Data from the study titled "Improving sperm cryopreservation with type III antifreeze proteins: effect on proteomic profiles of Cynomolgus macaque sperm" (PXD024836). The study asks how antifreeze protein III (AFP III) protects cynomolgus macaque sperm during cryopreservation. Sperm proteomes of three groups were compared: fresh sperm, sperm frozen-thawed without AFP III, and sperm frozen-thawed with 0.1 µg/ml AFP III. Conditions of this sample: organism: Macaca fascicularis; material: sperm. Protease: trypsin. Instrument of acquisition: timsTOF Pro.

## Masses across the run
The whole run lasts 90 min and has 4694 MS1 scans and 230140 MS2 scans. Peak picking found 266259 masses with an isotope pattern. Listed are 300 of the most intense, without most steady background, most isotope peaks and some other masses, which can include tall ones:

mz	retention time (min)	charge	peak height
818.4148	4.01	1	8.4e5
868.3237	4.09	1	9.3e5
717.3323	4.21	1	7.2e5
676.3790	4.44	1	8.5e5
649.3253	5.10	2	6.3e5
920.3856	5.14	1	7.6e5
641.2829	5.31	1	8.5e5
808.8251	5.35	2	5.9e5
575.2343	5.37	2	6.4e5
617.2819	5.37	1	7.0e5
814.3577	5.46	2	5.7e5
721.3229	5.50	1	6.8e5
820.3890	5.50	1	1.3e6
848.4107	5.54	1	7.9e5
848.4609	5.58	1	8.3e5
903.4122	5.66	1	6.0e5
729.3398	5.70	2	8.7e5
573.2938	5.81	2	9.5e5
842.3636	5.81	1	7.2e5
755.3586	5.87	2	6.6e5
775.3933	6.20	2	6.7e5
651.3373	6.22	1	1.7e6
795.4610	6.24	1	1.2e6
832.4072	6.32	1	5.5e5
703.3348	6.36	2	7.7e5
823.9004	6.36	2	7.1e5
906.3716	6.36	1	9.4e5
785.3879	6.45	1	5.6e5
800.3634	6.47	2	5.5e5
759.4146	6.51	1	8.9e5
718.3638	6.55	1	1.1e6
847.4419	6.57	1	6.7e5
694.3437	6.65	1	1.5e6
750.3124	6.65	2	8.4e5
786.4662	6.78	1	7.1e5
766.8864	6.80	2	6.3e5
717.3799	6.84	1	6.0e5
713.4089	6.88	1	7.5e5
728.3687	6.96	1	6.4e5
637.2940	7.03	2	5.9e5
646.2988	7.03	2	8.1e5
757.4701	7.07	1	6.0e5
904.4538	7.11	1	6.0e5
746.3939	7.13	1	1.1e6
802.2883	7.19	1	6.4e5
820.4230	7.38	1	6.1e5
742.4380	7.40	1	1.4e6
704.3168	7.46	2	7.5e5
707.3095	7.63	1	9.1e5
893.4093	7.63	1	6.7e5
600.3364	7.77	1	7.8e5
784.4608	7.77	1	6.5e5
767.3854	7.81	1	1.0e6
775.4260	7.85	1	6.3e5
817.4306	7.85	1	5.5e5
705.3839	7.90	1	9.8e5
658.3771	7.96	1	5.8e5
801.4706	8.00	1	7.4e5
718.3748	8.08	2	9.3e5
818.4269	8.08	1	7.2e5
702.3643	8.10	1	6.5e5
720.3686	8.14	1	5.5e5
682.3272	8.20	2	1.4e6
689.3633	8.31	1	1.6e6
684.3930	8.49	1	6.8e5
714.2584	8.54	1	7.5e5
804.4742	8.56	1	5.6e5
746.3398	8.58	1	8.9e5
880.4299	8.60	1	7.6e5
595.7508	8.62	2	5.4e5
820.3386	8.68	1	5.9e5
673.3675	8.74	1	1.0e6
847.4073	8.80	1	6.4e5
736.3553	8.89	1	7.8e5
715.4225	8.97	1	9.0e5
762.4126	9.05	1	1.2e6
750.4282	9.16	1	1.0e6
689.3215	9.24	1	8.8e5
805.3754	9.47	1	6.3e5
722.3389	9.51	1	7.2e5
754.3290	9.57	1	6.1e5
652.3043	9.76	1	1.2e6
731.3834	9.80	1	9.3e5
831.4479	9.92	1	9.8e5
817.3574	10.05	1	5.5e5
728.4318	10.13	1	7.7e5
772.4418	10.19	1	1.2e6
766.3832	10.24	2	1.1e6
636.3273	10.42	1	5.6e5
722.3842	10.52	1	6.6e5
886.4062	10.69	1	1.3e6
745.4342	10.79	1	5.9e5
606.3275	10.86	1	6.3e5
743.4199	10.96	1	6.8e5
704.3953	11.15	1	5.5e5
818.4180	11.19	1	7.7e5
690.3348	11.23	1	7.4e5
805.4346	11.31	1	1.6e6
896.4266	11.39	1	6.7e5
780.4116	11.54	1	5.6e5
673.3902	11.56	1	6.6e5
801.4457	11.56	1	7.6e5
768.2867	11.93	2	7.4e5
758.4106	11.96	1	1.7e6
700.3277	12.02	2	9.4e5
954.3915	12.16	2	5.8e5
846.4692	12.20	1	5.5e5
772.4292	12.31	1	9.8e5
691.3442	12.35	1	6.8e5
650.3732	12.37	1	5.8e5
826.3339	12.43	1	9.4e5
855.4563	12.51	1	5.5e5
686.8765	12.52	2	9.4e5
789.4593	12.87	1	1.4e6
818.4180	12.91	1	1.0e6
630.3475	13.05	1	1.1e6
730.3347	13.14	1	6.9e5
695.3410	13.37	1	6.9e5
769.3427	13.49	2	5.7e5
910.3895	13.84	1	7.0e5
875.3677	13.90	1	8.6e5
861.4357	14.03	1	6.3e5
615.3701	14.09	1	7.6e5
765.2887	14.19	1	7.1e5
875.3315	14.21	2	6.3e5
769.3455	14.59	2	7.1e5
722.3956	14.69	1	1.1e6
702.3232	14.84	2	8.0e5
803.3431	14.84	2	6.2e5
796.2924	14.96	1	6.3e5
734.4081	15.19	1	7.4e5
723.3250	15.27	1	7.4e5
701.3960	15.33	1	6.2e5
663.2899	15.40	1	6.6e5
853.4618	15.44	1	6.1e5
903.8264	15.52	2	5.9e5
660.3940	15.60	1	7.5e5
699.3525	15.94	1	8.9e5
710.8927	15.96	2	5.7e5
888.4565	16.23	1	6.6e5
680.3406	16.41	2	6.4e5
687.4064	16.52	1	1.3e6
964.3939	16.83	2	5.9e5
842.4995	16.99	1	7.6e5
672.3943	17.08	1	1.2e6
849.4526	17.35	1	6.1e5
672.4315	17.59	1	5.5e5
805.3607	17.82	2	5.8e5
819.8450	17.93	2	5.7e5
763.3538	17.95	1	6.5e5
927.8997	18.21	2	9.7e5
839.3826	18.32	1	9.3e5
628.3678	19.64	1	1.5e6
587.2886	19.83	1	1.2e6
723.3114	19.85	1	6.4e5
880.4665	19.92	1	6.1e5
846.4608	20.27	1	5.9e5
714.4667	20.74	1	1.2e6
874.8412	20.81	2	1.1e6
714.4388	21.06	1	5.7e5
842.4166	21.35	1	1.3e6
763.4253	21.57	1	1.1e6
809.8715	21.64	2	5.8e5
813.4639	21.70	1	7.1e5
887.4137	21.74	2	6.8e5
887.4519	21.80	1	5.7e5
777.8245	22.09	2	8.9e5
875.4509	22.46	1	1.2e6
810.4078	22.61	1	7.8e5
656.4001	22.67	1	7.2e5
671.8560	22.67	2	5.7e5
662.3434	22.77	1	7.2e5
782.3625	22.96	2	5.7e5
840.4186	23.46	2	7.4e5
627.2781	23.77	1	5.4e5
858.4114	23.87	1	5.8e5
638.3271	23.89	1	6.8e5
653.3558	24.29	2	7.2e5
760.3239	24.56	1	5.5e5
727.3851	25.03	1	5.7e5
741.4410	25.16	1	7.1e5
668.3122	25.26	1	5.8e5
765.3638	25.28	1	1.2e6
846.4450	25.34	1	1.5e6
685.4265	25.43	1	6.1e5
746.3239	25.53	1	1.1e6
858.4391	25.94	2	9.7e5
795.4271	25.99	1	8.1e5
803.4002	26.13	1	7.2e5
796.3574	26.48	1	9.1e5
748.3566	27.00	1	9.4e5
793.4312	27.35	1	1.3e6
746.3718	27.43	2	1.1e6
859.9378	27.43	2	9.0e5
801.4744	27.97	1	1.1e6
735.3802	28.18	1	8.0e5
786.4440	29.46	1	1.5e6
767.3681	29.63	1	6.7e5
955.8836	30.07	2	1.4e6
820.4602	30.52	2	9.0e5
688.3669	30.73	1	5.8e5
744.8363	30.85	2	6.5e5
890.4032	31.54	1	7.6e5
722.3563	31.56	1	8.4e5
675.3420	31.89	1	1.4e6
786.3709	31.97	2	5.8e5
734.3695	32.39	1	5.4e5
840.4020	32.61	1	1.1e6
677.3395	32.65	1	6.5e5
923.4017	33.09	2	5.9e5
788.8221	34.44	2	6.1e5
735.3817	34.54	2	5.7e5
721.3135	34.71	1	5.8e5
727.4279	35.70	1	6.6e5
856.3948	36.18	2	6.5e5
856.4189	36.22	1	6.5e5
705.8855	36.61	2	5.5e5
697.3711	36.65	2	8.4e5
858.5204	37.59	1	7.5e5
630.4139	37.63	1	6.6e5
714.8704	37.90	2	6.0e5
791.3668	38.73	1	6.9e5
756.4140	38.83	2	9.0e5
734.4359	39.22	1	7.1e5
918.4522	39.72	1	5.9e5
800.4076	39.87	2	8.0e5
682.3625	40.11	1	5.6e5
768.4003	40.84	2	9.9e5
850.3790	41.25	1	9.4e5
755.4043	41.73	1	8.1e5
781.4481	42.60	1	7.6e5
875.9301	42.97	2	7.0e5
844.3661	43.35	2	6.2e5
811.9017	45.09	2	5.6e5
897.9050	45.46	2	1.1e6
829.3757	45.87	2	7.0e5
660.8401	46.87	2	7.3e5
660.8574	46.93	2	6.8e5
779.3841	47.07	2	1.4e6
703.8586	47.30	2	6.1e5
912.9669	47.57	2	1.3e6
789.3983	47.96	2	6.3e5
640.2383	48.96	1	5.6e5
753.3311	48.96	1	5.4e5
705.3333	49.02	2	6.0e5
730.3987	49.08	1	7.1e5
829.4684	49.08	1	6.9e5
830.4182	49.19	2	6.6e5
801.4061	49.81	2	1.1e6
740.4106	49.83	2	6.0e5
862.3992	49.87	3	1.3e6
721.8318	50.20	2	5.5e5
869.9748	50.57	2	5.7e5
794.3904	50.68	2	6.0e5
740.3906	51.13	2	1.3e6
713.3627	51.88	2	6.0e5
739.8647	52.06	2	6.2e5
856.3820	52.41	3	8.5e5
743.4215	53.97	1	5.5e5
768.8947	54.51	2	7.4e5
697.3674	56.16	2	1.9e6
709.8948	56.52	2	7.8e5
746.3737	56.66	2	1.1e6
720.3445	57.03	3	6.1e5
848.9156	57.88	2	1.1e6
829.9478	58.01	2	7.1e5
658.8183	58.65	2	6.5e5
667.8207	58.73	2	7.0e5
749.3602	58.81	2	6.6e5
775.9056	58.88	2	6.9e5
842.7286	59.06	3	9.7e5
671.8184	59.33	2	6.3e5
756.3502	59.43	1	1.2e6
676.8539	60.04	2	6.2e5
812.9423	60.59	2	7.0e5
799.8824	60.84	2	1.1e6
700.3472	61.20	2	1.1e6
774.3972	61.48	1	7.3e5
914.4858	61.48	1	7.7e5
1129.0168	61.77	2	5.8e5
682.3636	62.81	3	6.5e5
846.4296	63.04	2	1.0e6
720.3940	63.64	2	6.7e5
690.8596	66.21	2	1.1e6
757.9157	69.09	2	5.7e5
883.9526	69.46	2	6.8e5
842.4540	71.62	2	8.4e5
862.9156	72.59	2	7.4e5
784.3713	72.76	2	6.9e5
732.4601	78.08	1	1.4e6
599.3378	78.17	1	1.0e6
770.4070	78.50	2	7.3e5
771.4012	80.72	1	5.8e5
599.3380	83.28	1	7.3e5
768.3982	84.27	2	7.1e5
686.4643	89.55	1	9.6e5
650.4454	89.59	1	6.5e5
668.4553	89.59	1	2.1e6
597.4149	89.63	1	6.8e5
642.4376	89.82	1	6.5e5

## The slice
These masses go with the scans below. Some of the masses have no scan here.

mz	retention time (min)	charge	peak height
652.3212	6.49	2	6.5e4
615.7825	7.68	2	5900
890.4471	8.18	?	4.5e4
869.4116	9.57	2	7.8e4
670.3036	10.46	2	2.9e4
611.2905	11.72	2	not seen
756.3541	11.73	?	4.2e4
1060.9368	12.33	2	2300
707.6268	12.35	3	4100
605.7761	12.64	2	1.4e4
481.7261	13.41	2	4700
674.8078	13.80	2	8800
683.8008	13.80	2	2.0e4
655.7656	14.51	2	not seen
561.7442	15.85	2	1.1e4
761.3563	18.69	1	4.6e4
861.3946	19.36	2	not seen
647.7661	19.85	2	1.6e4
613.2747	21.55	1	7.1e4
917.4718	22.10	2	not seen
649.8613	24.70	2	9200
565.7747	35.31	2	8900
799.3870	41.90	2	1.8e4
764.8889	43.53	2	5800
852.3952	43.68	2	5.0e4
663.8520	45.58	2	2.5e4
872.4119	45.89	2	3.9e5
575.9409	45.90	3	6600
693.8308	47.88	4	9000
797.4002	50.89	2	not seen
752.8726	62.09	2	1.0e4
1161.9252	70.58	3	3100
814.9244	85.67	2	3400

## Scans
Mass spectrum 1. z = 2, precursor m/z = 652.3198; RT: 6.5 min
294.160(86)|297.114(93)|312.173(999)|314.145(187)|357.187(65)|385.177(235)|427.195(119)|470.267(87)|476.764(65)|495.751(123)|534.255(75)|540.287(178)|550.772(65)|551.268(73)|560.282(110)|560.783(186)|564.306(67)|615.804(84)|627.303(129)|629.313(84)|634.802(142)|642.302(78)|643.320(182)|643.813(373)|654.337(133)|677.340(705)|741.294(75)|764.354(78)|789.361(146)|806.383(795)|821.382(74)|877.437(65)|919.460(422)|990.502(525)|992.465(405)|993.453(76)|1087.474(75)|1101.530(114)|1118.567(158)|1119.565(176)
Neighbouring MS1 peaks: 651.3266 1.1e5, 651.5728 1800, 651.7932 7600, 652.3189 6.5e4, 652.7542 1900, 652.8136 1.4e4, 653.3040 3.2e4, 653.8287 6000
Fragment assignments: 312.173 [y2 +HR], 427.195 [y3 +D], 540.287 [y4 +L], 677.340 [y5 +H], 806.383 [y6 +E], 919.460 [y7 +L], 990.502 [y8 +A], 495.751 [y8^2], 1118.567 [y9 +Q], 314.145 [b3 +GQQ], 385.177 [b4 +A], 627.303 [b6 +LE], 764.354 [b7 +H], 877.437 [b8 +L], 992.465 [b9 +D], 789.361 [y6-NH3], 1101.530 [y9-NH3], 550.772 [y9-H2O^2], 551.268 [y9-NH3^2], 297.114 [b3-NH3], 643.320 [precursor-H2O^2], 643.813 [precursor-NH3^2], 1119.565 [y9 M+1]
Call: GQQALEHLDHR
Posterior probability: 99%

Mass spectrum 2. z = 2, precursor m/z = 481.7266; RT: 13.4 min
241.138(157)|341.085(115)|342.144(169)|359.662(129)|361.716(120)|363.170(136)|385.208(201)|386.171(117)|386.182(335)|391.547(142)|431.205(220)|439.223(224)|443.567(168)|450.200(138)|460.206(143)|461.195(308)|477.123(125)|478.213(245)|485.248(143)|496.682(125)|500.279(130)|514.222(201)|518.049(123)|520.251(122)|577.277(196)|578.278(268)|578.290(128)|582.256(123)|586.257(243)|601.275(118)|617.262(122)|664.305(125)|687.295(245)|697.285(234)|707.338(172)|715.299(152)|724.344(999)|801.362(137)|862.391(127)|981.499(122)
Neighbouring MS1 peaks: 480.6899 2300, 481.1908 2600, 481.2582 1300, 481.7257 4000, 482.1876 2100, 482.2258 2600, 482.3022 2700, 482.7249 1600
Fragment assignments: 478.213 [y4], 577.277 [y5 +V], 724.344 [y6 +F], 431.205 [y7^2 +H], 386.182 [b3 +THF], 485.248 [b4 +V], 687.295 [b6 +DS], 460.206 [y4-H2O], 582.256 [b5-H2O]
Call: THFVDSEK
Posterior probability: 95%

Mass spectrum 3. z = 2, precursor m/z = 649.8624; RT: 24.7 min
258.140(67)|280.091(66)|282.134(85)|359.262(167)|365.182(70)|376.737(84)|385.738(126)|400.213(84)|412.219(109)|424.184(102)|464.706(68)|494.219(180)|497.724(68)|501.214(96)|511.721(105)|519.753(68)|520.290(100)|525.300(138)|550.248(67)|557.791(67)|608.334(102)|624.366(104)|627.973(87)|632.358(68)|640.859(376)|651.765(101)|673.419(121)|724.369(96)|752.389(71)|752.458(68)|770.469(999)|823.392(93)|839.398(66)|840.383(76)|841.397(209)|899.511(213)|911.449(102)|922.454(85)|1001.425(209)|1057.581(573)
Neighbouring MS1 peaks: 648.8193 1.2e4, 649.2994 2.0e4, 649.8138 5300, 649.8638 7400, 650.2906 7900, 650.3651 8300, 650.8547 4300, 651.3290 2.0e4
Fragment assignments: 359.262 [y3 +LVK], 673.419 [y6 +SQV], 770.469 [y7 +P], 385.738 [y7^2], 899.511 [y8 +E], 1057.581 [y10 +GT], 400.213 [b4], 841.397 [b8], 752.458 [y7-H2O], 376.737 [y7-H2O^2], 520.290 [y10-H2O^2], 823.392 [b8-H2O], 922.454 [b9-H2O], 640.859 [precursor-H2O^2], 525.300 [int. PSQVL], 624.366 [int. PSQVLV]
Call: QLGTEPSQVLVK
Posterior probability: 99%

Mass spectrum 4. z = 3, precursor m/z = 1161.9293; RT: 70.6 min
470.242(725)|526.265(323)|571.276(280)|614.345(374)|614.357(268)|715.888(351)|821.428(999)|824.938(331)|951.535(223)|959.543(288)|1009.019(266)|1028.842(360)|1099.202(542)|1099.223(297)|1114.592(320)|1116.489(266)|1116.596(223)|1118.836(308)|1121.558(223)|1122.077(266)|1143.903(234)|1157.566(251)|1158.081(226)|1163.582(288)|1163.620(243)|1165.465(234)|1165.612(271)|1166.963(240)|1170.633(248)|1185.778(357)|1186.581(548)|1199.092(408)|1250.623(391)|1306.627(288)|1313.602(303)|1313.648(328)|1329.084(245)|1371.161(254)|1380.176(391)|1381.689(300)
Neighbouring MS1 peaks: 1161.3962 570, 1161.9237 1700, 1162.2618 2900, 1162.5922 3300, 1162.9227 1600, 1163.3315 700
Fragment assignments: 821.428 [y16^2], 1121.558 [y22^2], 1313.648 [y26^2], 1099.223 [y32^3], 614.357 [b6], 1114.592 [b10]
Call: STLVNVIMQQGADLDSAVPDGSTIPKPTTSAIEK
Posterior probability: 60%

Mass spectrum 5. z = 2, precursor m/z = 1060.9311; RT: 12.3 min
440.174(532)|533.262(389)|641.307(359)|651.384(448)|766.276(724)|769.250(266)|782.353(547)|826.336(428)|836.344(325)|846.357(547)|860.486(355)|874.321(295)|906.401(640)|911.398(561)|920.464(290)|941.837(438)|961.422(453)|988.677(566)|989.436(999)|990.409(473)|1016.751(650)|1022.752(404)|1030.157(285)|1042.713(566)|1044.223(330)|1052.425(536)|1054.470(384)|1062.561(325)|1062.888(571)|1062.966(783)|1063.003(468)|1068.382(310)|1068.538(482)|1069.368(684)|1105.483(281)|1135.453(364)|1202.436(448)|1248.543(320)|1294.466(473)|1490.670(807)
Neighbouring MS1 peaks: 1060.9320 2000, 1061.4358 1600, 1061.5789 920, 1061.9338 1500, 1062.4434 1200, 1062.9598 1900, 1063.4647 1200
Fragment assignments: 533.262 [y4], 1105.483 [y9], 1490.670 [y13], 874.321 [b7], 1202.436 [b11], 1052.425 [precursor-NH3^2]
Call: WDEEAQDAAGEEEKEQEK
Posterior probability: 90%

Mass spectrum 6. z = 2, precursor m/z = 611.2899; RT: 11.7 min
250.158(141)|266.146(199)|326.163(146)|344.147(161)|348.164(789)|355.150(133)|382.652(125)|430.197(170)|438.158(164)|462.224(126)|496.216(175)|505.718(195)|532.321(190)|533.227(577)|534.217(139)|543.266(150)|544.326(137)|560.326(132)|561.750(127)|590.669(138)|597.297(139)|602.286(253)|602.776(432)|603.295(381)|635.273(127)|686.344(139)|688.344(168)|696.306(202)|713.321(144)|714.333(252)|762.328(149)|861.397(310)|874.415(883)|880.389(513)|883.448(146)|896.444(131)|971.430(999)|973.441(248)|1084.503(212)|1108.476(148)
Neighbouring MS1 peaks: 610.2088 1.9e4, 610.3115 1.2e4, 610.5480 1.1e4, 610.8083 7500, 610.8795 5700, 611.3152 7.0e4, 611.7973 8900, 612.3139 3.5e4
Fragment assignments: 533.227 [y5], 874.415 [y8 +LVE], 971.430 [y9 +D[-18.0106]], 1084.503 [y10 +I], 348.164 [b3 +HID[-18.0106]], 861.397 [b8], 344.147 [y3-NH3], 602.286 [precursor-H2O^2], 602.776 [precursor-NH3^2]
Call: HID[-18.0106]LVEGDEGR
Posterior probability: 90%

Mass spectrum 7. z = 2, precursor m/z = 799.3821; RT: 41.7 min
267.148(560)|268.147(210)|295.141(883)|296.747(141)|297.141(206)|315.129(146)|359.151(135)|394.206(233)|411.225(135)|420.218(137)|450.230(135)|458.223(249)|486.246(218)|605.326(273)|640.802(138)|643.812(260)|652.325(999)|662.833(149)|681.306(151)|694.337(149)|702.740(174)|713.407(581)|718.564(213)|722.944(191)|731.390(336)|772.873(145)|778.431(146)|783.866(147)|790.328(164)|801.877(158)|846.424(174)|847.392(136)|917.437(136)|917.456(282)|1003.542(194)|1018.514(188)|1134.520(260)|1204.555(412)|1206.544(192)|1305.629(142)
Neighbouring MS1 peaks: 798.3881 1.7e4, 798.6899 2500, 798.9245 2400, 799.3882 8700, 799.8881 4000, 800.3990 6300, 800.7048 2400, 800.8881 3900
Fragment assignments: 731.390 [y7], 846.424 [y8 +N[+0.9840]], 917.456 [y9 +A], 1018.514 [y10 +T], 1204.555 [y12 +AD], 652.325 [y13^2 +V], 295.141 [b2 +FF], 394.206 [b3 +V], 450.230 [y9-H2O^2], 643.812 [y13-NH3^2], 267.148 [a2]
Call: FFVADTAN[+0.9840]EALEAAK
Posterior probability: 80%

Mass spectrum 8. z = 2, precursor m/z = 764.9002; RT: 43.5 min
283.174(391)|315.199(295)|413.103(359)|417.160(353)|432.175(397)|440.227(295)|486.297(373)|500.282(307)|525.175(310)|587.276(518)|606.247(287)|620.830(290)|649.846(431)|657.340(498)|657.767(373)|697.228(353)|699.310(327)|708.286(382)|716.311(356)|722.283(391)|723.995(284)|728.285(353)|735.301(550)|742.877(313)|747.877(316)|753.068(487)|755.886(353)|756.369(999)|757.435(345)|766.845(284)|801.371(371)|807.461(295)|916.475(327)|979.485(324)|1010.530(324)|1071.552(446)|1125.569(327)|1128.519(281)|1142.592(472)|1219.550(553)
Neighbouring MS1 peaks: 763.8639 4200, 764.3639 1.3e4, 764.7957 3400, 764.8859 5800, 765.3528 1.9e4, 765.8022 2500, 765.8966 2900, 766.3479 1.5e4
Fragment assignments: 315.199 [y3 +PAK], 486.297 [y4 +K[+43.0058]], 1071.552 [y9], 1142.592 [y10 +A], 587.276 [b5], 1125.569 [y10-NH3], 440.227 [b4-H2O], 755.886 [precursor-H2O^2]
Call: WLSAEIEDVK[+43.0058]PAK
Posterior probability: 40%

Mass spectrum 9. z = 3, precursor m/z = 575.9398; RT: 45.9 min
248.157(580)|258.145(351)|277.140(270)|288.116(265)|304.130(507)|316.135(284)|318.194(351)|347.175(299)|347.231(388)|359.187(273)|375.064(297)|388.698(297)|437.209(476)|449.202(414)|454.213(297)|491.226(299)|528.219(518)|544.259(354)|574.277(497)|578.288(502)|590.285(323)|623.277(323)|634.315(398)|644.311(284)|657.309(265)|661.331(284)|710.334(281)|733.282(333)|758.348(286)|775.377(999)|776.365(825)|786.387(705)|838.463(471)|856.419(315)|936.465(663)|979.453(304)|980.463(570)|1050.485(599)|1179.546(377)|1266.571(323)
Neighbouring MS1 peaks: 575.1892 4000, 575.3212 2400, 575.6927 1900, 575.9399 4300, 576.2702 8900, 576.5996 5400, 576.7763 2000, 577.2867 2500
Fragment assignments: 248.157 [y2 +TK], 347.231 [y3 +V], 578.288 [y5 +AC[+57.0215]], 661.331 [y6 +T[-18.0106]], 775.377 [y7 +N], 979.453 [y9 +GF], 1050.485 [y10 +A], 1179.546 [y11 +E], 590.285 [y11^2], 1266.571 [y12 +S], 347.175 [b4], 644.311 [y6-NH3], 758.348 [y7-NH3], 710.334 [y14-NH3^2], 786.387 [b9-H2O], 258.145 [int. GLS], 288.116 [int. SEA]
Call: AAFGLSEAGFNT[-18.0106]AC[+57.0215]VTK
Posterior probability: 90%

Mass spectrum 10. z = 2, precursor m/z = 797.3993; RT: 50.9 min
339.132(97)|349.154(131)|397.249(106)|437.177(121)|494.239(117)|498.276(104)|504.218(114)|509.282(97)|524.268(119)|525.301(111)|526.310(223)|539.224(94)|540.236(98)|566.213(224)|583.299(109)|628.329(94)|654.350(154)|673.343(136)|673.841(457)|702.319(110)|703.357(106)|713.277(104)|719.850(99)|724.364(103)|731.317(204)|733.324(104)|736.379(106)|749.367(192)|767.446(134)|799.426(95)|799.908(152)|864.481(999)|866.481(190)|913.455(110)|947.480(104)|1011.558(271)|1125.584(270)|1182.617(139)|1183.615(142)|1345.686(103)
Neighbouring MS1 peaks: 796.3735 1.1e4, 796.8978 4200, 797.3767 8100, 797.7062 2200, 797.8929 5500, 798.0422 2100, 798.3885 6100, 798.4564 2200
Fragment assignments: 397.249 [y3 +HLK], 525.301 [y4 +Q], 654.350 [y5 +E], 767.446 [y6 +L], 864.481 [y7 +P], 1011.558 [y8 +F], 1125.584 [y9 +N], 1182.617 [y10 +G], 1345.686 [y11 +Y], 673.343 [y11^2], 724.364 [b12^2], 583.299 [y10-NH3^2], 566.213 [b5-NH3], 713.277 [b6-NH3], 1183.615 [y10 M+1]
Call: FTYGNFPLEQHLK
Posterior probability: 99%

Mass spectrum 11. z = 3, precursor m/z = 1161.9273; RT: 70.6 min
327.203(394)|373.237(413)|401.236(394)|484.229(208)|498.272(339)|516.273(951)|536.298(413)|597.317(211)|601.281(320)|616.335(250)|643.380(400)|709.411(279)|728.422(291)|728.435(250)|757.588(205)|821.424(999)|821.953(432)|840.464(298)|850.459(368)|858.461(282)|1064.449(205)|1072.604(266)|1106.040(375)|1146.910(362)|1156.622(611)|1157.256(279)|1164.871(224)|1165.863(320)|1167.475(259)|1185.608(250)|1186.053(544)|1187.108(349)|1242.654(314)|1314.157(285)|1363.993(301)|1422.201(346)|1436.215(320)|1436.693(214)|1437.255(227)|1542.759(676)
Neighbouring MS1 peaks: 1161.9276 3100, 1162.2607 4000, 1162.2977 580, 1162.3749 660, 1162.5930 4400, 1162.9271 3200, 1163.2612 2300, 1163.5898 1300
Fragment assignments: 536.298 [y10^2], 643.380 [y12^2 +TI], 821.424 [y16^2], 1185.608 [y24^2], 401.236 [b4], 858.461 [b8], 1242.654 [b12], 597.317 [b6-NH3], 709.411 [b7-H2O], 840.464 [b8-H2O]
Call: STLVNVIMQQGADLDSAVPDGSTIPKPTTSAIEK
Posterior probability: 60%

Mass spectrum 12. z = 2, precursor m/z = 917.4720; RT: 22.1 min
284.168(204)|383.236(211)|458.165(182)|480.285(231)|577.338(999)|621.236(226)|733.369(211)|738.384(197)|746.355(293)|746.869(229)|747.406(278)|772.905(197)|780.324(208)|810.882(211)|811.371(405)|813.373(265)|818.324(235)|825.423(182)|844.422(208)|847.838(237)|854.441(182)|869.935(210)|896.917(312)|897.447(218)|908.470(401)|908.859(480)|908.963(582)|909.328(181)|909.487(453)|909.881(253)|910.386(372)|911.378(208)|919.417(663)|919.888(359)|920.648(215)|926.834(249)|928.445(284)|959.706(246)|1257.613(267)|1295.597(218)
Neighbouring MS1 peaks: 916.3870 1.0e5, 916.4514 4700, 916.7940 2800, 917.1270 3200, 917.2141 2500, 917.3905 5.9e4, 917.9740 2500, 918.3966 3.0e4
Fragment assignments: 284.168 [y2 +HK], 383.236 [y3 +V], 480.285 [y4 +P], 577.338 [y5 +P], 738.384 [b6], 1257.613 [b10], 844.422 [b14^2], 908.470 [precursor-H2O^2], 908.963 [precursor-NH3^2]
Call: QLNRPENYELPPVHK
Posterior probability: 75%

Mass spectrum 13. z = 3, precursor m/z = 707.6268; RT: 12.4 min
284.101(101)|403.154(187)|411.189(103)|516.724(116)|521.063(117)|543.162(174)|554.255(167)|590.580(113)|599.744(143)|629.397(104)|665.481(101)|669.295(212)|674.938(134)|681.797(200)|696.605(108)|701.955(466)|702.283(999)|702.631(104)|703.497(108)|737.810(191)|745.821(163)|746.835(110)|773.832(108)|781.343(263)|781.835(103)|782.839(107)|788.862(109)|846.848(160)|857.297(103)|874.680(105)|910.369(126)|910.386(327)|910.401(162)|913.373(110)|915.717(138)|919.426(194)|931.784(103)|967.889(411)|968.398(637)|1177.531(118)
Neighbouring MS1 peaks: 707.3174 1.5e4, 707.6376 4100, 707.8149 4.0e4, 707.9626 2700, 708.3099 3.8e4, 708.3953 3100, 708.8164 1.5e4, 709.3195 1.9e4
Fragment assignments: 919.426 [y7], 681.797 [y12^2], 745.821 [y13^2 +Q], 781.343 [y14^2 +A], 910.386 [y16^2 +EE], 967.889 [y17^2 +D], 284.101 [b2-H2O], 403.154 [a3], 701.955 [precursor-NH3^3], 968.398 [y17^2 M+1]
Call: WDEEAQDAAGEEEKEQEK
Posterior probability: 90%

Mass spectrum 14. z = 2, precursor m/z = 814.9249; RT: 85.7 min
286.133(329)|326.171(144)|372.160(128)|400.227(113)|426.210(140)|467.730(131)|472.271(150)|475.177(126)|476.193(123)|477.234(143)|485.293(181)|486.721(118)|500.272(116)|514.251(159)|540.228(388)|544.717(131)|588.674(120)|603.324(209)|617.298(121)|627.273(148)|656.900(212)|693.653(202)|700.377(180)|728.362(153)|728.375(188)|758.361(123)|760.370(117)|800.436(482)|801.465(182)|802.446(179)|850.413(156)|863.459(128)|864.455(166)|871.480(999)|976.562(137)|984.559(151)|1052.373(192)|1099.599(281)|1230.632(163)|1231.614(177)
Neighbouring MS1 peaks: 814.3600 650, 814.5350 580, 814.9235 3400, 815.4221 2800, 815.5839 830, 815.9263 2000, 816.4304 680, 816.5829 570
Fragment assignments: 485.293 [y4], 800.436 [y7 +SDI], 871.480 [y8 +A], 984.559 [y9 +L], 1099.599 [y10 +D], 1230.632 [y11 +M], 286.133 [b3 +GID], 758.361 [b7], 627.273 [b6-H2O], 475.177 [int. DLMD]
Call: GIDLMDLASDILQPK
Posterior probability: 90%

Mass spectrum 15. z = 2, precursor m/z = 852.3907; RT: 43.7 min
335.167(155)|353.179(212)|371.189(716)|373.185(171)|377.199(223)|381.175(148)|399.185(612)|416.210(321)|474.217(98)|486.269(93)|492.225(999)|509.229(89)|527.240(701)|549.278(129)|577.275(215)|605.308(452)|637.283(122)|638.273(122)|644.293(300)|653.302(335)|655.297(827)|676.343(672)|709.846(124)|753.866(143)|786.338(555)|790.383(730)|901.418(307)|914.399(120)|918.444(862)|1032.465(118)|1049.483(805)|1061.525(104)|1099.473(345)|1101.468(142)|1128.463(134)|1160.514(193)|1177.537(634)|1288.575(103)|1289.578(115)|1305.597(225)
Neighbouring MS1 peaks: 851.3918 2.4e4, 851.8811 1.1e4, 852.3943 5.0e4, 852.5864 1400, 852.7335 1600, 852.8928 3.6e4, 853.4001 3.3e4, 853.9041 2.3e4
Fragment assignments: 377.199 [y3 +TEK], 492.225 [y4 +D], 605.308 [y5 +I], 676.343 [y6 +A], 790.383 [y7 +N], 918.444 [y8 +Q], 1049.483 [y9 +M], 1177.537 [y10 +Q], 1305.597 [y11 +Q], 653.302 [y11^2], 709.846 [y12^2 +I], 399.185 [b4], 527.240 [b5 +Q], 655.297 [b6 +Q], 786.338 [b7 +M], 914.399 [b8 +Q], 1099.473 [b10 +NA], 474.217 [y4-H2O], 901.418 [y8-NH3], 1032.465 [y9-NH3], 1160.514 [y10-NH3], 1288.575 [y11-NH3], 644.293 [y11-H2O^2], 381.175 [b4-H2O], 509.229 [b5-H2O], 637.283 [b6-H2O], 638.273 [b6-NH3], 371.189 [a4], 416.210 [int. SSIQ], 1289.578 [y11-NH3 M+1]
Call: [-17.0265]-QSSIQQMQNAIDTEK
Posterior probability: 99%

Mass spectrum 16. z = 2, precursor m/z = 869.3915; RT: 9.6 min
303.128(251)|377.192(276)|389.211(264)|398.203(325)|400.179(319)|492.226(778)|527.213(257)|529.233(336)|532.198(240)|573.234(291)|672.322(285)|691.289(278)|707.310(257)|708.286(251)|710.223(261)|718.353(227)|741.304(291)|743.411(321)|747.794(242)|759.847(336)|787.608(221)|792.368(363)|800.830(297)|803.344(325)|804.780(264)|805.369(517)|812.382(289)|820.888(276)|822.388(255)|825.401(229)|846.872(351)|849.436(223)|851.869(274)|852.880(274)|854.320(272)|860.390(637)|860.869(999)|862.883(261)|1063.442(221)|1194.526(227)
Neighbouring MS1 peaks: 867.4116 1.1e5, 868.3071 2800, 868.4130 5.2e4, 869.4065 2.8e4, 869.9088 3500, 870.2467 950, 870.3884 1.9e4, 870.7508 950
Fragment assignments: 492.226 [y4], 1194.526 [y10], 805.369 [y14^2], 303.128 [b3 +QSS], 672.322 [b6 +IQQ], 398.203 [b4-H2O], 860.390 [precursor-H2O^2]
Call: QSSIQQM[+15.9949]QN[+0.9840]AIDTEK
Posterior probability: 20%
Not ruled out: QSSIQQM[+15.9949]Q[+0.9840]NAIDTEK, 10%
Positional isomers that this scan does not fully resolve.

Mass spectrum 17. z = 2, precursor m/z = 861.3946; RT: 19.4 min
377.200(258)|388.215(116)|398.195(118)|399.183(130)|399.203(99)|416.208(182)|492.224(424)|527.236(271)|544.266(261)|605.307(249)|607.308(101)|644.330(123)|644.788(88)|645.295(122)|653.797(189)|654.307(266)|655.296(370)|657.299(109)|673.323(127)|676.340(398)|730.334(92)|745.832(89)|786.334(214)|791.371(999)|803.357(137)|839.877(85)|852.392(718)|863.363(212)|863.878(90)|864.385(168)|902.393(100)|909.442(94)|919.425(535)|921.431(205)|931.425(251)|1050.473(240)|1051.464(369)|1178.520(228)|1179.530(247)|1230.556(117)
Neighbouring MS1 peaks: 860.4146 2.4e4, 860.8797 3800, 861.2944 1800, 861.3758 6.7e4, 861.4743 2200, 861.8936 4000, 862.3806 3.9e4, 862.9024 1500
Against scan 15, the neutral mass is about 18.01 Da heavier. Recurring here: scan 15's y3, y4, y5 and y6.
Fragment assignments: 377.200 [y3 +TEK], 492.224 [y4 +D], 605.307 [y5 +I], 676.340 [y6 +A], 791.371 [y7 +N[+0.9840]], 919.425 [y8 +Q], 1050.473 [y9 +M], 1178.520 [y10 +Q], 653.797 [y11^2 +Q], 416.208 [b4], 544.266 [b5 +Q], 803.357 [b7 +QM], 931.425 [b8 +Q], 1230.556 [b11 +N[+0.9840]AI], 902.393 [y8-NH3], 644.788 [y11-H2O^2], 645.295 [y11-NH3^2], 398.195 [b4-H2O], 399.183 [b4-NH3], 527.236 [b5-NH3], 654.307 [b6-H2O], 655.296 [b6-NH3], 786.334 [b7-NH3], 388.215 [a4], 852.392 [precursor-H2O^2], 1179.530 [y10 M+1]
Call: QSSIQQMQN[+0.9840]AIDTEK
Posterior probability: 99%

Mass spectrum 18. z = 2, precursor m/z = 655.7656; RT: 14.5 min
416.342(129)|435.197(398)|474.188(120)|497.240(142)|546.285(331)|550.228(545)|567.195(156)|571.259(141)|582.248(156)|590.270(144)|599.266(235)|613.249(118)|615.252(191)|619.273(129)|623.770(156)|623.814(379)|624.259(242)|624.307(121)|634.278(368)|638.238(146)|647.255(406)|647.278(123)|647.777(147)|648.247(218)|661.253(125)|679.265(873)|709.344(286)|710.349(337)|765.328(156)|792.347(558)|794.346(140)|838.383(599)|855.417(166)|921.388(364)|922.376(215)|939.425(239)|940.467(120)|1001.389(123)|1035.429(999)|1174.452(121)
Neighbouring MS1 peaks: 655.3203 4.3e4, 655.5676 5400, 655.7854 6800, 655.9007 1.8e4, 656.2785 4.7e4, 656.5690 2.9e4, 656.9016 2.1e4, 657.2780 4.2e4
Fragment assignments: 435.197 [y3 +MER], 550.228 [y4 +D], 679.265 [y5 +E], 792.347 [y6 +L], 921.388 [y7 +E], 1035.429 [y8 +N], 582.248 [y9^2 +Q], 661.253 [y5-H2O], 623.770 [precursor-CH4SO^2], 647.255 [precursor-NH3^2]
Call: M[+15.9949]QNELEDMER
Posterior probability: 99%
Apparently also in the isolation window: EDQTEYLEER (2+, m/z 656.28): 546.285 [y4], 709.344 [y5], 838.383 [y6], 939.425 [y7]

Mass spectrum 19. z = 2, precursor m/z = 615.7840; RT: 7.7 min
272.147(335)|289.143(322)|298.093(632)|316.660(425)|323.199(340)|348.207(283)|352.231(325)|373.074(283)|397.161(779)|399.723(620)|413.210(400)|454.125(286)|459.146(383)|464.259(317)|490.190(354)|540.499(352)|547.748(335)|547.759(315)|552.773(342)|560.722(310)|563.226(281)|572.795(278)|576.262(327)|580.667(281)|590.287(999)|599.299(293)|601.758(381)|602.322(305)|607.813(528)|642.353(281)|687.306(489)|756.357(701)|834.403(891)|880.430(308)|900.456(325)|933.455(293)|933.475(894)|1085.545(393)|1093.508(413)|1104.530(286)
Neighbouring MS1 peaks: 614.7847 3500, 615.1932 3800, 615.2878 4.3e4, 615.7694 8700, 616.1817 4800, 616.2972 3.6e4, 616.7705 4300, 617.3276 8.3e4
Fragment assignments: 590.287 [y6], 834.403 [y8 +MI], 933.475 [y9 +V], 1093.508 [y10 +C[+57.0215]], 298.093 [b2 +HC[+57.0215]], 397.161 [b3 +V]
Call: HC[+57.0215]VMIATAGDR
Posterior probability: 90%

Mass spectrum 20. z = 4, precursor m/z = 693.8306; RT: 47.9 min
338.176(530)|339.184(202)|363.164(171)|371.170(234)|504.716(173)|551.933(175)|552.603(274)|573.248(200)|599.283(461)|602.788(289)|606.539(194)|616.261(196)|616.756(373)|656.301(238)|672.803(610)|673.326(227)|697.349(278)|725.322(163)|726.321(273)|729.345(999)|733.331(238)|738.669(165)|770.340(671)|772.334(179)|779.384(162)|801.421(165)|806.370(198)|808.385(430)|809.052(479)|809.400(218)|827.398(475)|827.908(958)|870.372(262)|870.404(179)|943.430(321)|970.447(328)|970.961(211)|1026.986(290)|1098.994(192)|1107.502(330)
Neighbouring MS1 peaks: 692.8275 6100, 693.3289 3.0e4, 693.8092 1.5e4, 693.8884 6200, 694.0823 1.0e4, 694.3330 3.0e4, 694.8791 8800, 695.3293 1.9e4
Fragment assignments: 338.176 [y2 +YR], 870.372 [y7], 616.261 [y10^2 +SHH], 672.803 [y11^2 +L], 729.345 [y12^2 +L], 827.398 [y14^2 +PV], 551.933 [y14^3], 970.447 [y17^2 +DGN], 1026.986 [y18^2 +I], 808.385 [y21^3 +PLC[+57.0215]], 606.539 [y21^4], 870.404 [y23^3 +SV], 806.370 [y7-CH4SO], 943.430 [y8-CH4SO], 697.349 [y12-CH4SO^2], 371.170 [int. PLC[+57.0215]], 599.283 [int. PLC[+57.0215]ID], 656.301 [int. PLC[+57.0215]IDG]
Call: YSVPLC[+57.0215]IDGNPVLLSHHNVM[+15.9949]GDYR
Posterior probability: 90%

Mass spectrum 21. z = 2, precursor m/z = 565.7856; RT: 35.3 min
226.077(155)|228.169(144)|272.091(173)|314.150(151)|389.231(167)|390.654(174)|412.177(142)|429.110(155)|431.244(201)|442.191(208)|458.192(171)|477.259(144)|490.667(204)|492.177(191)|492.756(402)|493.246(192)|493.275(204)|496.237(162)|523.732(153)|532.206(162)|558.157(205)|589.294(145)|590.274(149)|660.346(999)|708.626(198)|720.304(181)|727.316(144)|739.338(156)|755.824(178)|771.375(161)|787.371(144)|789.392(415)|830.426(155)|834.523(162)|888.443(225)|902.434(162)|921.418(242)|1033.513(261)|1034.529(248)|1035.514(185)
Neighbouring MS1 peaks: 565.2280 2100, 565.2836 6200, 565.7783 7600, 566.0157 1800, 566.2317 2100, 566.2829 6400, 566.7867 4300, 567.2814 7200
Fragment assignments: 660.346 [y6], 789.392 [y7 +E], 1033.513 [y9 +LM], 771.375 [y7-H2O], 902.434 [y8-H2O]
Call: PLMEPSSIEK
Posterior probability: 55%

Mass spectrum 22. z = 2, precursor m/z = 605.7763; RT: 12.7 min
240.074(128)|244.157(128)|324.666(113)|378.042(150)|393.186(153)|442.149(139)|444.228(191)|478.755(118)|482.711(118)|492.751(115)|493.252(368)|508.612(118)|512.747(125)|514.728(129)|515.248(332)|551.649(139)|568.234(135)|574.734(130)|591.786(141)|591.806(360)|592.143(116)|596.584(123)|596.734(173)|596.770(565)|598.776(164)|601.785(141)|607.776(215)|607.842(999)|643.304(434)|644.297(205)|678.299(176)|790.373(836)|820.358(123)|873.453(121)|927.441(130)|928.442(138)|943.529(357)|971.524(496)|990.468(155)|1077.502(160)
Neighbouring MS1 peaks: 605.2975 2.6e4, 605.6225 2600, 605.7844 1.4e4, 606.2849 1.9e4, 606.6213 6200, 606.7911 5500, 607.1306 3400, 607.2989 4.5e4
Fragment assignments: 515.248 [y4], 643.304 [y5 +Q], 790.373 [y6 +F], 927.441 [y7 +H], 512.747 [y8^2 +P], 568.234 [b5], 678.299 [b6-H2O], 596.770 [precursor-H2O^2], 928.442 [y7 M+1]
Call: EGPHFQPNER
Posterior probability: 99%

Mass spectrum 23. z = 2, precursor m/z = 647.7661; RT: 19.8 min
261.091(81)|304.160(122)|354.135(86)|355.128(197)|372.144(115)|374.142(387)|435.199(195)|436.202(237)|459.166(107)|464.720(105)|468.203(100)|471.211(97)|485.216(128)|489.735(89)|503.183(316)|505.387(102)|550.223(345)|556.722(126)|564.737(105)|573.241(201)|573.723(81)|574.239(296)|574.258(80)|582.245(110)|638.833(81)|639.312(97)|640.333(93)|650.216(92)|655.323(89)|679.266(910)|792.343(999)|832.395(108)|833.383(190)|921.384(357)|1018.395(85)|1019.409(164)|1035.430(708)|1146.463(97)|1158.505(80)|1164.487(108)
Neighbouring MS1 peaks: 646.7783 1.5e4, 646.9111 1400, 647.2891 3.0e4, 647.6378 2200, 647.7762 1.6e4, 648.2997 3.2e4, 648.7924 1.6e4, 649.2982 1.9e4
Against scan 18, this peptide measures about 16.00 Da lighter. Recurring here: that scan's y3, y4, y5, y6, y7, y8 and y9^2.
Fragment assignments: 304.160 [y2 +ER], 435.199 [y3 +M], 550.223 [y4 +D], 679.266 [y5 +E], 792.343 [y6 +L], 921.384 [y7 +E], 1035.430 [y8 +N], 582.245 [y9^2 +Q], 374.142 [b3 +MQN], 503.183 [b4 +E], 1018.395 [y8-NH3], 1146.463 [y9-NH3], 573.241 [y9-H2O^2], 573.723 [y9-NH3^2], 354.135 [int. QNE-H2O], 372.144 [int. QNE]
Call: MQNELEDMER
Posterior probability: 99%

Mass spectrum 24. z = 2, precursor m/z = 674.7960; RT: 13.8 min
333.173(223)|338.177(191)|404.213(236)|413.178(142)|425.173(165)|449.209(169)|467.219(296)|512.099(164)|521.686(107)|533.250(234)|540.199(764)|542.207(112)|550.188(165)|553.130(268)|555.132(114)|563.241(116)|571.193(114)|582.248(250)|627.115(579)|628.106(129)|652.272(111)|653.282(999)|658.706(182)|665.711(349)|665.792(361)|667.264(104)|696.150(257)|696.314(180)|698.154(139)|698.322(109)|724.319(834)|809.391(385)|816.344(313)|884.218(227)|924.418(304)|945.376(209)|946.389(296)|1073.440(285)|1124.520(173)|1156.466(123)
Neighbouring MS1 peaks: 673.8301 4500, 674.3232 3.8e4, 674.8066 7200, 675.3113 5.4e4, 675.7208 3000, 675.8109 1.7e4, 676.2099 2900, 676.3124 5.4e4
Fragment assignments: 333.173 [y3 +GEK], 404.213 [y4 +A], 533.250 [y5 +E], 696.314 [y6 +Y], 809.391 [y7 +L], 924.418 [y8 +D], 425.173 [b4], 540.199 [b5 +D], 653.282 [b6 +L], 816.344 [b7 +Y], 945.376 [b8 +E], 1073.440 [b10 +AG], 665.792 [precursor-H2O^2]
Call: QD[-18.0106]AQDLYEAGEK
Posterior probability: 85%

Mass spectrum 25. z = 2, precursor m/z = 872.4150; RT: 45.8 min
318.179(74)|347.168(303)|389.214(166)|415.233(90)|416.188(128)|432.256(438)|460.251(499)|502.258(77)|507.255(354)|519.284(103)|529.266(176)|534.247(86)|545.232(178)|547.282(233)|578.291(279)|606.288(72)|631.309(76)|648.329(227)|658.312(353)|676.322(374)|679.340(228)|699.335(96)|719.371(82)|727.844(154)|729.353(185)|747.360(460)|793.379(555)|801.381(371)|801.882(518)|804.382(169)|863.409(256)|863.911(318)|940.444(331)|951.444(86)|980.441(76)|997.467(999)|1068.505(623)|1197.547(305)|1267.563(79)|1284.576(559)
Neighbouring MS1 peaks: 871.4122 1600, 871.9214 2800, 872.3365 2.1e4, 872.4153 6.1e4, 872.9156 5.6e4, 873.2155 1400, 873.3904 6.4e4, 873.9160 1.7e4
Compared with scan 9, the neutral mass is about 18.02 Da heavier. Shared peaks include that scan's b4 and y5. Shifted by that mass: scan 9's y6 to 679.340, y7 to 793.379, y9 to 997.467, y10 to 1068.505, y11 to 1197.547.
Fragment assignments: 507.255 [y4], 578.291 [y5 +A], 679.340 [y6 +T], 793.379 [y7 +N], 940.444 [y8 +F], 997.467 [y9 +G], 1068.505 [y10 +A], 1197.547 [y11 +E], 1284.576 [y12 +S], 699.335 [y13^2 +L], 727.844 [y14^2 +G], 801.381 [y15^2 +F], 347.168 [b4], 460.251 [b5 +L], 547.282 [b6 +S], 676.322 [b7 +E], 747.360 [b8 +A], 804.382 [b9 +G], 951.444 [b10 +F], 980.441 [y9-NH3], 529.266 [b6-H2O], 658.312 [b7-H2O], 729.353 [b8-H2O], 432.256 [a5], 519.284 [a6], 648.329 [a7], 863.409 [precursor-H2O^2], 318.179 [int. FGL], 389.214 [int. AFGL], 801.882 [y15^2 M+1], 863.911 [precursor-H2O^2 M+1]
Call: AAFGLSEAGFNTAC[+57.0215]VTK
Posterior probability: 99%

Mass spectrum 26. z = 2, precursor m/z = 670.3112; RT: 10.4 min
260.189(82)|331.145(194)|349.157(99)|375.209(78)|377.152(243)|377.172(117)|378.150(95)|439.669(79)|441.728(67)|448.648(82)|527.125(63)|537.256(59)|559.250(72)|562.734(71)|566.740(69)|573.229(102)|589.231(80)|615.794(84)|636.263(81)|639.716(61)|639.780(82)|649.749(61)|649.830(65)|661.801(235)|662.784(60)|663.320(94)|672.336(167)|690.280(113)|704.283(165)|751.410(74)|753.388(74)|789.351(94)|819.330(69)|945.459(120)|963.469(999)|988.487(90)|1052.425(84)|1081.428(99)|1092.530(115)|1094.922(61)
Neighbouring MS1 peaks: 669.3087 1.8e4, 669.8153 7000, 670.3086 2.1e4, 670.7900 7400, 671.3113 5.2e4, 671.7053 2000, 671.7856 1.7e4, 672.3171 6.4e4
Fragment assignments: 963.469 [y8], 377.152 [b3 +[-17.0265]-QHQ], 589.231 [b5 +PD], 690.280 [b6 +T], 945.459 [y8-H2O], 537.256 [y9-H2O^2], 819.330 [b7-H2O], 349.157 [a3], 661.801 [precursor-NH3^2], 704.283 [int. PDTFQD]
Call: [-17.0265]-QHQPDTFQDLK
Posterior probability: 90%

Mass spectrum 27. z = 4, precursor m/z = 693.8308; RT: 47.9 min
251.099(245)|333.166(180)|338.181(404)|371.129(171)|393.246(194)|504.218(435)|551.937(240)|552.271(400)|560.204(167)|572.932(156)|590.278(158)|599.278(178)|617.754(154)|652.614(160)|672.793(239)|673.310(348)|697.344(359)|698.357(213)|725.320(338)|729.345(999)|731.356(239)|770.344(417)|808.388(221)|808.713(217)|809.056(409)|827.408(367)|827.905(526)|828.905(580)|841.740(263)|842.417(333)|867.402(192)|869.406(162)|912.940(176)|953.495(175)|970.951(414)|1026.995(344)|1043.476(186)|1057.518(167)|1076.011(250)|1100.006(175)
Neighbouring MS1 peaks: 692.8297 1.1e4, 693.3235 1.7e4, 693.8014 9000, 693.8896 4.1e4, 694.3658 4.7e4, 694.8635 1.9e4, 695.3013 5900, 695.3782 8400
The same precursor as scan 20 and at about the same time. The peaks in common include scan 20's y2, y12^2, y14^2, y14^3, y18^2 and y21^3.
Fragment assignments: 338.181 [y2 +YR], 504.218 [y8^2], 729.345 [y12^2], 827.408 [y14^2 +PV], 551.937 [y14^3], 912.940 [y16^2 +GN], 1026.995 [y18^2 +ID], 808.388 [y21^3 +PLC[+57.0215]], 251.099 [b2 +YS], 697.344 [y12-CH4SO^2], 552.271 [y14^3 M+1], 827.905 [y14^2 M+1]
Call: YSVPLC[+57.0215]IDGNPVLLSHHNVM[+15.9949]GDYR
Posterior probability: 90%

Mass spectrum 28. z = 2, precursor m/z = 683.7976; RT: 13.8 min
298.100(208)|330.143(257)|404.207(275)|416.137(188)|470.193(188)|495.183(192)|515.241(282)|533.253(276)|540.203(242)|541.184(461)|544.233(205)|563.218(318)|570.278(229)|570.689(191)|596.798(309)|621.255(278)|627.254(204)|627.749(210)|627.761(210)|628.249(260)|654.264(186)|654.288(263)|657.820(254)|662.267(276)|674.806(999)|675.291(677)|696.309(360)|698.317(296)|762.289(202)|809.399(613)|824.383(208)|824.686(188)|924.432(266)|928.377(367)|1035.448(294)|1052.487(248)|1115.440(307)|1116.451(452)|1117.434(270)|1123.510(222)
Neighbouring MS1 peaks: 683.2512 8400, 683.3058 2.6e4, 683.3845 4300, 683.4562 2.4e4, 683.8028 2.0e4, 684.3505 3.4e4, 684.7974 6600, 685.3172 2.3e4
Against scan 24, the neutral mass is about 18.00 Da heavier. Shared peaks include scan 24's y4, y5, y6, y7 and y8.
Fragment assignments: 404.207 [y4], 533.253 [y5 +E], 696.309 [y6 +Y], 809.399 [y7 +L], 924.432 [y8 +D], 1052.487 [y9 +Q], 1123.510 [y10 +A], 515.241 [y5-H2O], 1035.448 [y9-NH3], 298.100 [b3-NH3], 540.203 [b5-H2O], 541.184 [b5-NH3], 654.264 [b6-NH3], 674.806 [precursor-H2O^2], 675.291 [precursor-NH3^2]
Call: QDAQDLYEAGEK
Posterior probability: 90%

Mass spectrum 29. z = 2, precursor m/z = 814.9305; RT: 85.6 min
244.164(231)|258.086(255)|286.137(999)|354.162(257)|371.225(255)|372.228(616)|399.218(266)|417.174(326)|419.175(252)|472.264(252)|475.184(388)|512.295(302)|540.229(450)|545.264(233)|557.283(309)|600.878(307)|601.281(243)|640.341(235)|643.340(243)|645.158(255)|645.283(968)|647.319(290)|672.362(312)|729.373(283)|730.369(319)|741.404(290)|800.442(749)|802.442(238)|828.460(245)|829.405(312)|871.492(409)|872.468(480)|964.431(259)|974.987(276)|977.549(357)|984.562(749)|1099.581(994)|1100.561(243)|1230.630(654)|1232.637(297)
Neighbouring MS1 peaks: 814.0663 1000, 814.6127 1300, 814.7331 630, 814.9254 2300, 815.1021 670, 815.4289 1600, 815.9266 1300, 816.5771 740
The same precursor as scan 14 and at about the same time. Shared peaks include scan 14's b3, y7, y8, y9, y10 and y11.
Fragment assignments: 244.164 [y2 +PK], 372.228 [y3 +Q], 800.442 [y7], 871.492 [y8 +A], 984.562 [y9 +L], 1099.581 [y10 +D], 1230.630 [y11 +M], 672.362 [y12^2 +L], 286.137 [b3 +GID], 399.218 [b4 +L], 645.283 [b6 +MD], 829.405 [b8 +LA], 371.225 [a4], 475.184 [int. DLMD]
Call: GIDLMDLASDILQPK
Posterior probability: 90%

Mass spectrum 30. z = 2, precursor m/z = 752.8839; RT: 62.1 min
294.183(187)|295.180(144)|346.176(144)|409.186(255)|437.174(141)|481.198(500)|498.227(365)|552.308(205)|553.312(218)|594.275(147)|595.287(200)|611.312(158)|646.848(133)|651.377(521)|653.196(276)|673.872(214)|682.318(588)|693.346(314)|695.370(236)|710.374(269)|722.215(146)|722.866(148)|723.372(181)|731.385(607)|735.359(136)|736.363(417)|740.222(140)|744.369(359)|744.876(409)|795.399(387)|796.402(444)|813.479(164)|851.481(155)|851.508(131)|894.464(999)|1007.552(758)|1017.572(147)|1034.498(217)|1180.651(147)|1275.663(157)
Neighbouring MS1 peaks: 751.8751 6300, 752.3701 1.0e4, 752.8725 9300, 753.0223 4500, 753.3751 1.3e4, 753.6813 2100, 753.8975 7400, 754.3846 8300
Fragment assignments: 294.183 [y2 +FK], 682.318 [y5 +C[+57.0215]EV], 795.399 [y6 +L], 894.464 [y7 +V], 1007.552 [y8 +L], 646.848 [y10^2 +NK[+43.0058]], 695.370 [y11^2 +P], 498.227 [b4], 611.312 [b5 +L], 710.374 [b6 +V], 1275.663 [y10-NH3], 481.198 [b4-NH3], 594.275 [b5-NH3], 693.346 [b6-NH3], 744.369 [precursor-NH3^2], 744.876 [precursor-NH3^2 M+1]
Call: DPNK[+43.0058]LVLC[+57.0215]EVFK
Posterior probability: 90%

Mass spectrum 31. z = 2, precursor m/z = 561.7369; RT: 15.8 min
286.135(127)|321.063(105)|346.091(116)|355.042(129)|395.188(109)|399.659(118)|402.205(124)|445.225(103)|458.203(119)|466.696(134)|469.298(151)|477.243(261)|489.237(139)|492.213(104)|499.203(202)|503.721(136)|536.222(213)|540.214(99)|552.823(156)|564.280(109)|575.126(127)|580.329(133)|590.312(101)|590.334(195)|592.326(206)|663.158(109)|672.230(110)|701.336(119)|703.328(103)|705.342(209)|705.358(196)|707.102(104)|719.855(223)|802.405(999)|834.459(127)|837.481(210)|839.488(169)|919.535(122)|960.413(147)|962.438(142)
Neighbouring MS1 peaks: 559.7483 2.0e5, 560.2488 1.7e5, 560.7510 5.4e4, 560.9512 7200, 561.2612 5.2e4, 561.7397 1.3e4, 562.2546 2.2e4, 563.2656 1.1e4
Fragment assignments: 477.243 [y4], 590.334 [y5 +I], 705.358 [y6 +D], 802.405 [y7 +P], 962.438 [y8 +C[+57.0215]], 321.063 [b2 +C[+57.0215]C[+57.0215]]
Call: C[+57.0215]C[+57.0215]PDIC[+57.0215]GIK
Posterior probability: 99%

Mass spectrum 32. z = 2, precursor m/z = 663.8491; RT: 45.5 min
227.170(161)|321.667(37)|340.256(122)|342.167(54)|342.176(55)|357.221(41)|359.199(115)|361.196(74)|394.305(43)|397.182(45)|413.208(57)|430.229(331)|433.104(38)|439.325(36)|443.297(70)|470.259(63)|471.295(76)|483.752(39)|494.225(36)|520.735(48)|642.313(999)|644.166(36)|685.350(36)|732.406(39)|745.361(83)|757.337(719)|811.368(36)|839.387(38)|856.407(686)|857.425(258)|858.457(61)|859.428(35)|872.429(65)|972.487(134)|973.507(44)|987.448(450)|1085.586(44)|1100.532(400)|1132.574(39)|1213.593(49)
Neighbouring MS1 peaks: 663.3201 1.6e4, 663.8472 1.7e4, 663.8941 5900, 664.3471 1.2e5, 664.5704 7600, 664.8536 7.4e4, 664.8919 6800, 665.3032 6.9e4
Fragment assignments: 359.199 [y3 +PSR], 642.313 [y6 +PDA], 757.337 [y7 +D], 856.407 [y8 +V], 987.448 [y9 +M], 494.225 [y9^2], 1100.532 [y10 +L], 227.170 [b2 +IL], 340.256 [b3 +L], 471.295 [b4 +M], 342.176 [y3-NH3], 413.208 [y4-NH3], 839.387 [y8-NH3], 443.297 [a4]
Call: ILLMVDPDAPSR
Posterior probability: 99%

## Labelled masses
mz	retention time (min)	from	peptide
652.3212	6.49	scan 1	GQQALEHLDHR
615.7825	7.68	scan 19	HC[+57.0215]VMIATAGDR
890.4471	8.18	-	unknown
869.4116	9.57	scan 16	QSSIQQM[+15.9949]QN[+0.9840]AIDTEK (only a guess)
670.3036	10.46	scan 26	[-17.0265]-QHQPDTFQDLK
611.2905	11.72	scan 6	HID[-18.0106]LVEGDEGR
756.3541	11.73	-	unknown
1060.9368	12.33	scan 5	WDEEAQDAAGEEEKEQEK
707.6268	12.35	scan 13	WDEEAQDAAGEEEKEQEK
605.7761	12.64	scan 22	EGPHFQPNER
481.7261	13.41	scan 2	THFVDSEK
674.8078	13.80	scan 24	QD[-18.0106]AQDLYEAGEK
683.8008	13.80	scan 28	QDAQDLYEAGEK
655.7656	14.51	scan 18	M[+15.9949]QNELEDMER
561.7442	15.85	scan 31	C[+57.0215]C[+57.0215]PDIC[+57.0215]GIK
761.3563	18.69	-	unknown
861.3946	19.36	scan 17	QSSIQQMQN[+0.9840]AIDTEK
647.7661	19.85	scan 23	MQNELEDMER
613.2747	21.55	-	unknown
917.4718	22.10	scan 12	QLNRPENYELPPVHK (uncertain)
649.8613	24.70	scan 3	QLGTEPSQVLVK
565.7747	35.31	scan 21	PLMEPSSIEK (uncertain)
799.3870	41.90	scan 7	FFVADTAN[+0.9840]EALEAAK (uncertain)
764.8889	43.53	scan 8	WLSAEIEDVK[+43.0058]PAK (only a guess)
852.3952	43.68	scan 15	[-17.0265]-QSSIQQMQNAIDTEK
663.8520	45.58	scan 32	ILLMVDPDAPSR
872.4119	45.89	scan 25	AAFGLSEAGFNTAC[+57.0215]VTK
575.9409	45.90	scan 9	AAFGLSEAGFNT[-18.0106]AC[+57.0215]VTK
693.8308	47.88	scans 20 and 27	YSVPLC[+57.0215]IDGNPVLLSHHNVM[+15.9949]GDYR
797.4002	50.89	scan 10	FTYGNFPLEQHLK
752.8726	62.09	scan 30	DPNK[+43.0058]LVLC[+57.0215]EVFK
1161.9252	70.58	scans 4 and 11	STLVNVIMQQGADLDSAVPDGSTIPKPTTSAIEK (uncertain)
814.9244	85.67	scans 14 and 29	GIDLMDLASDILQPK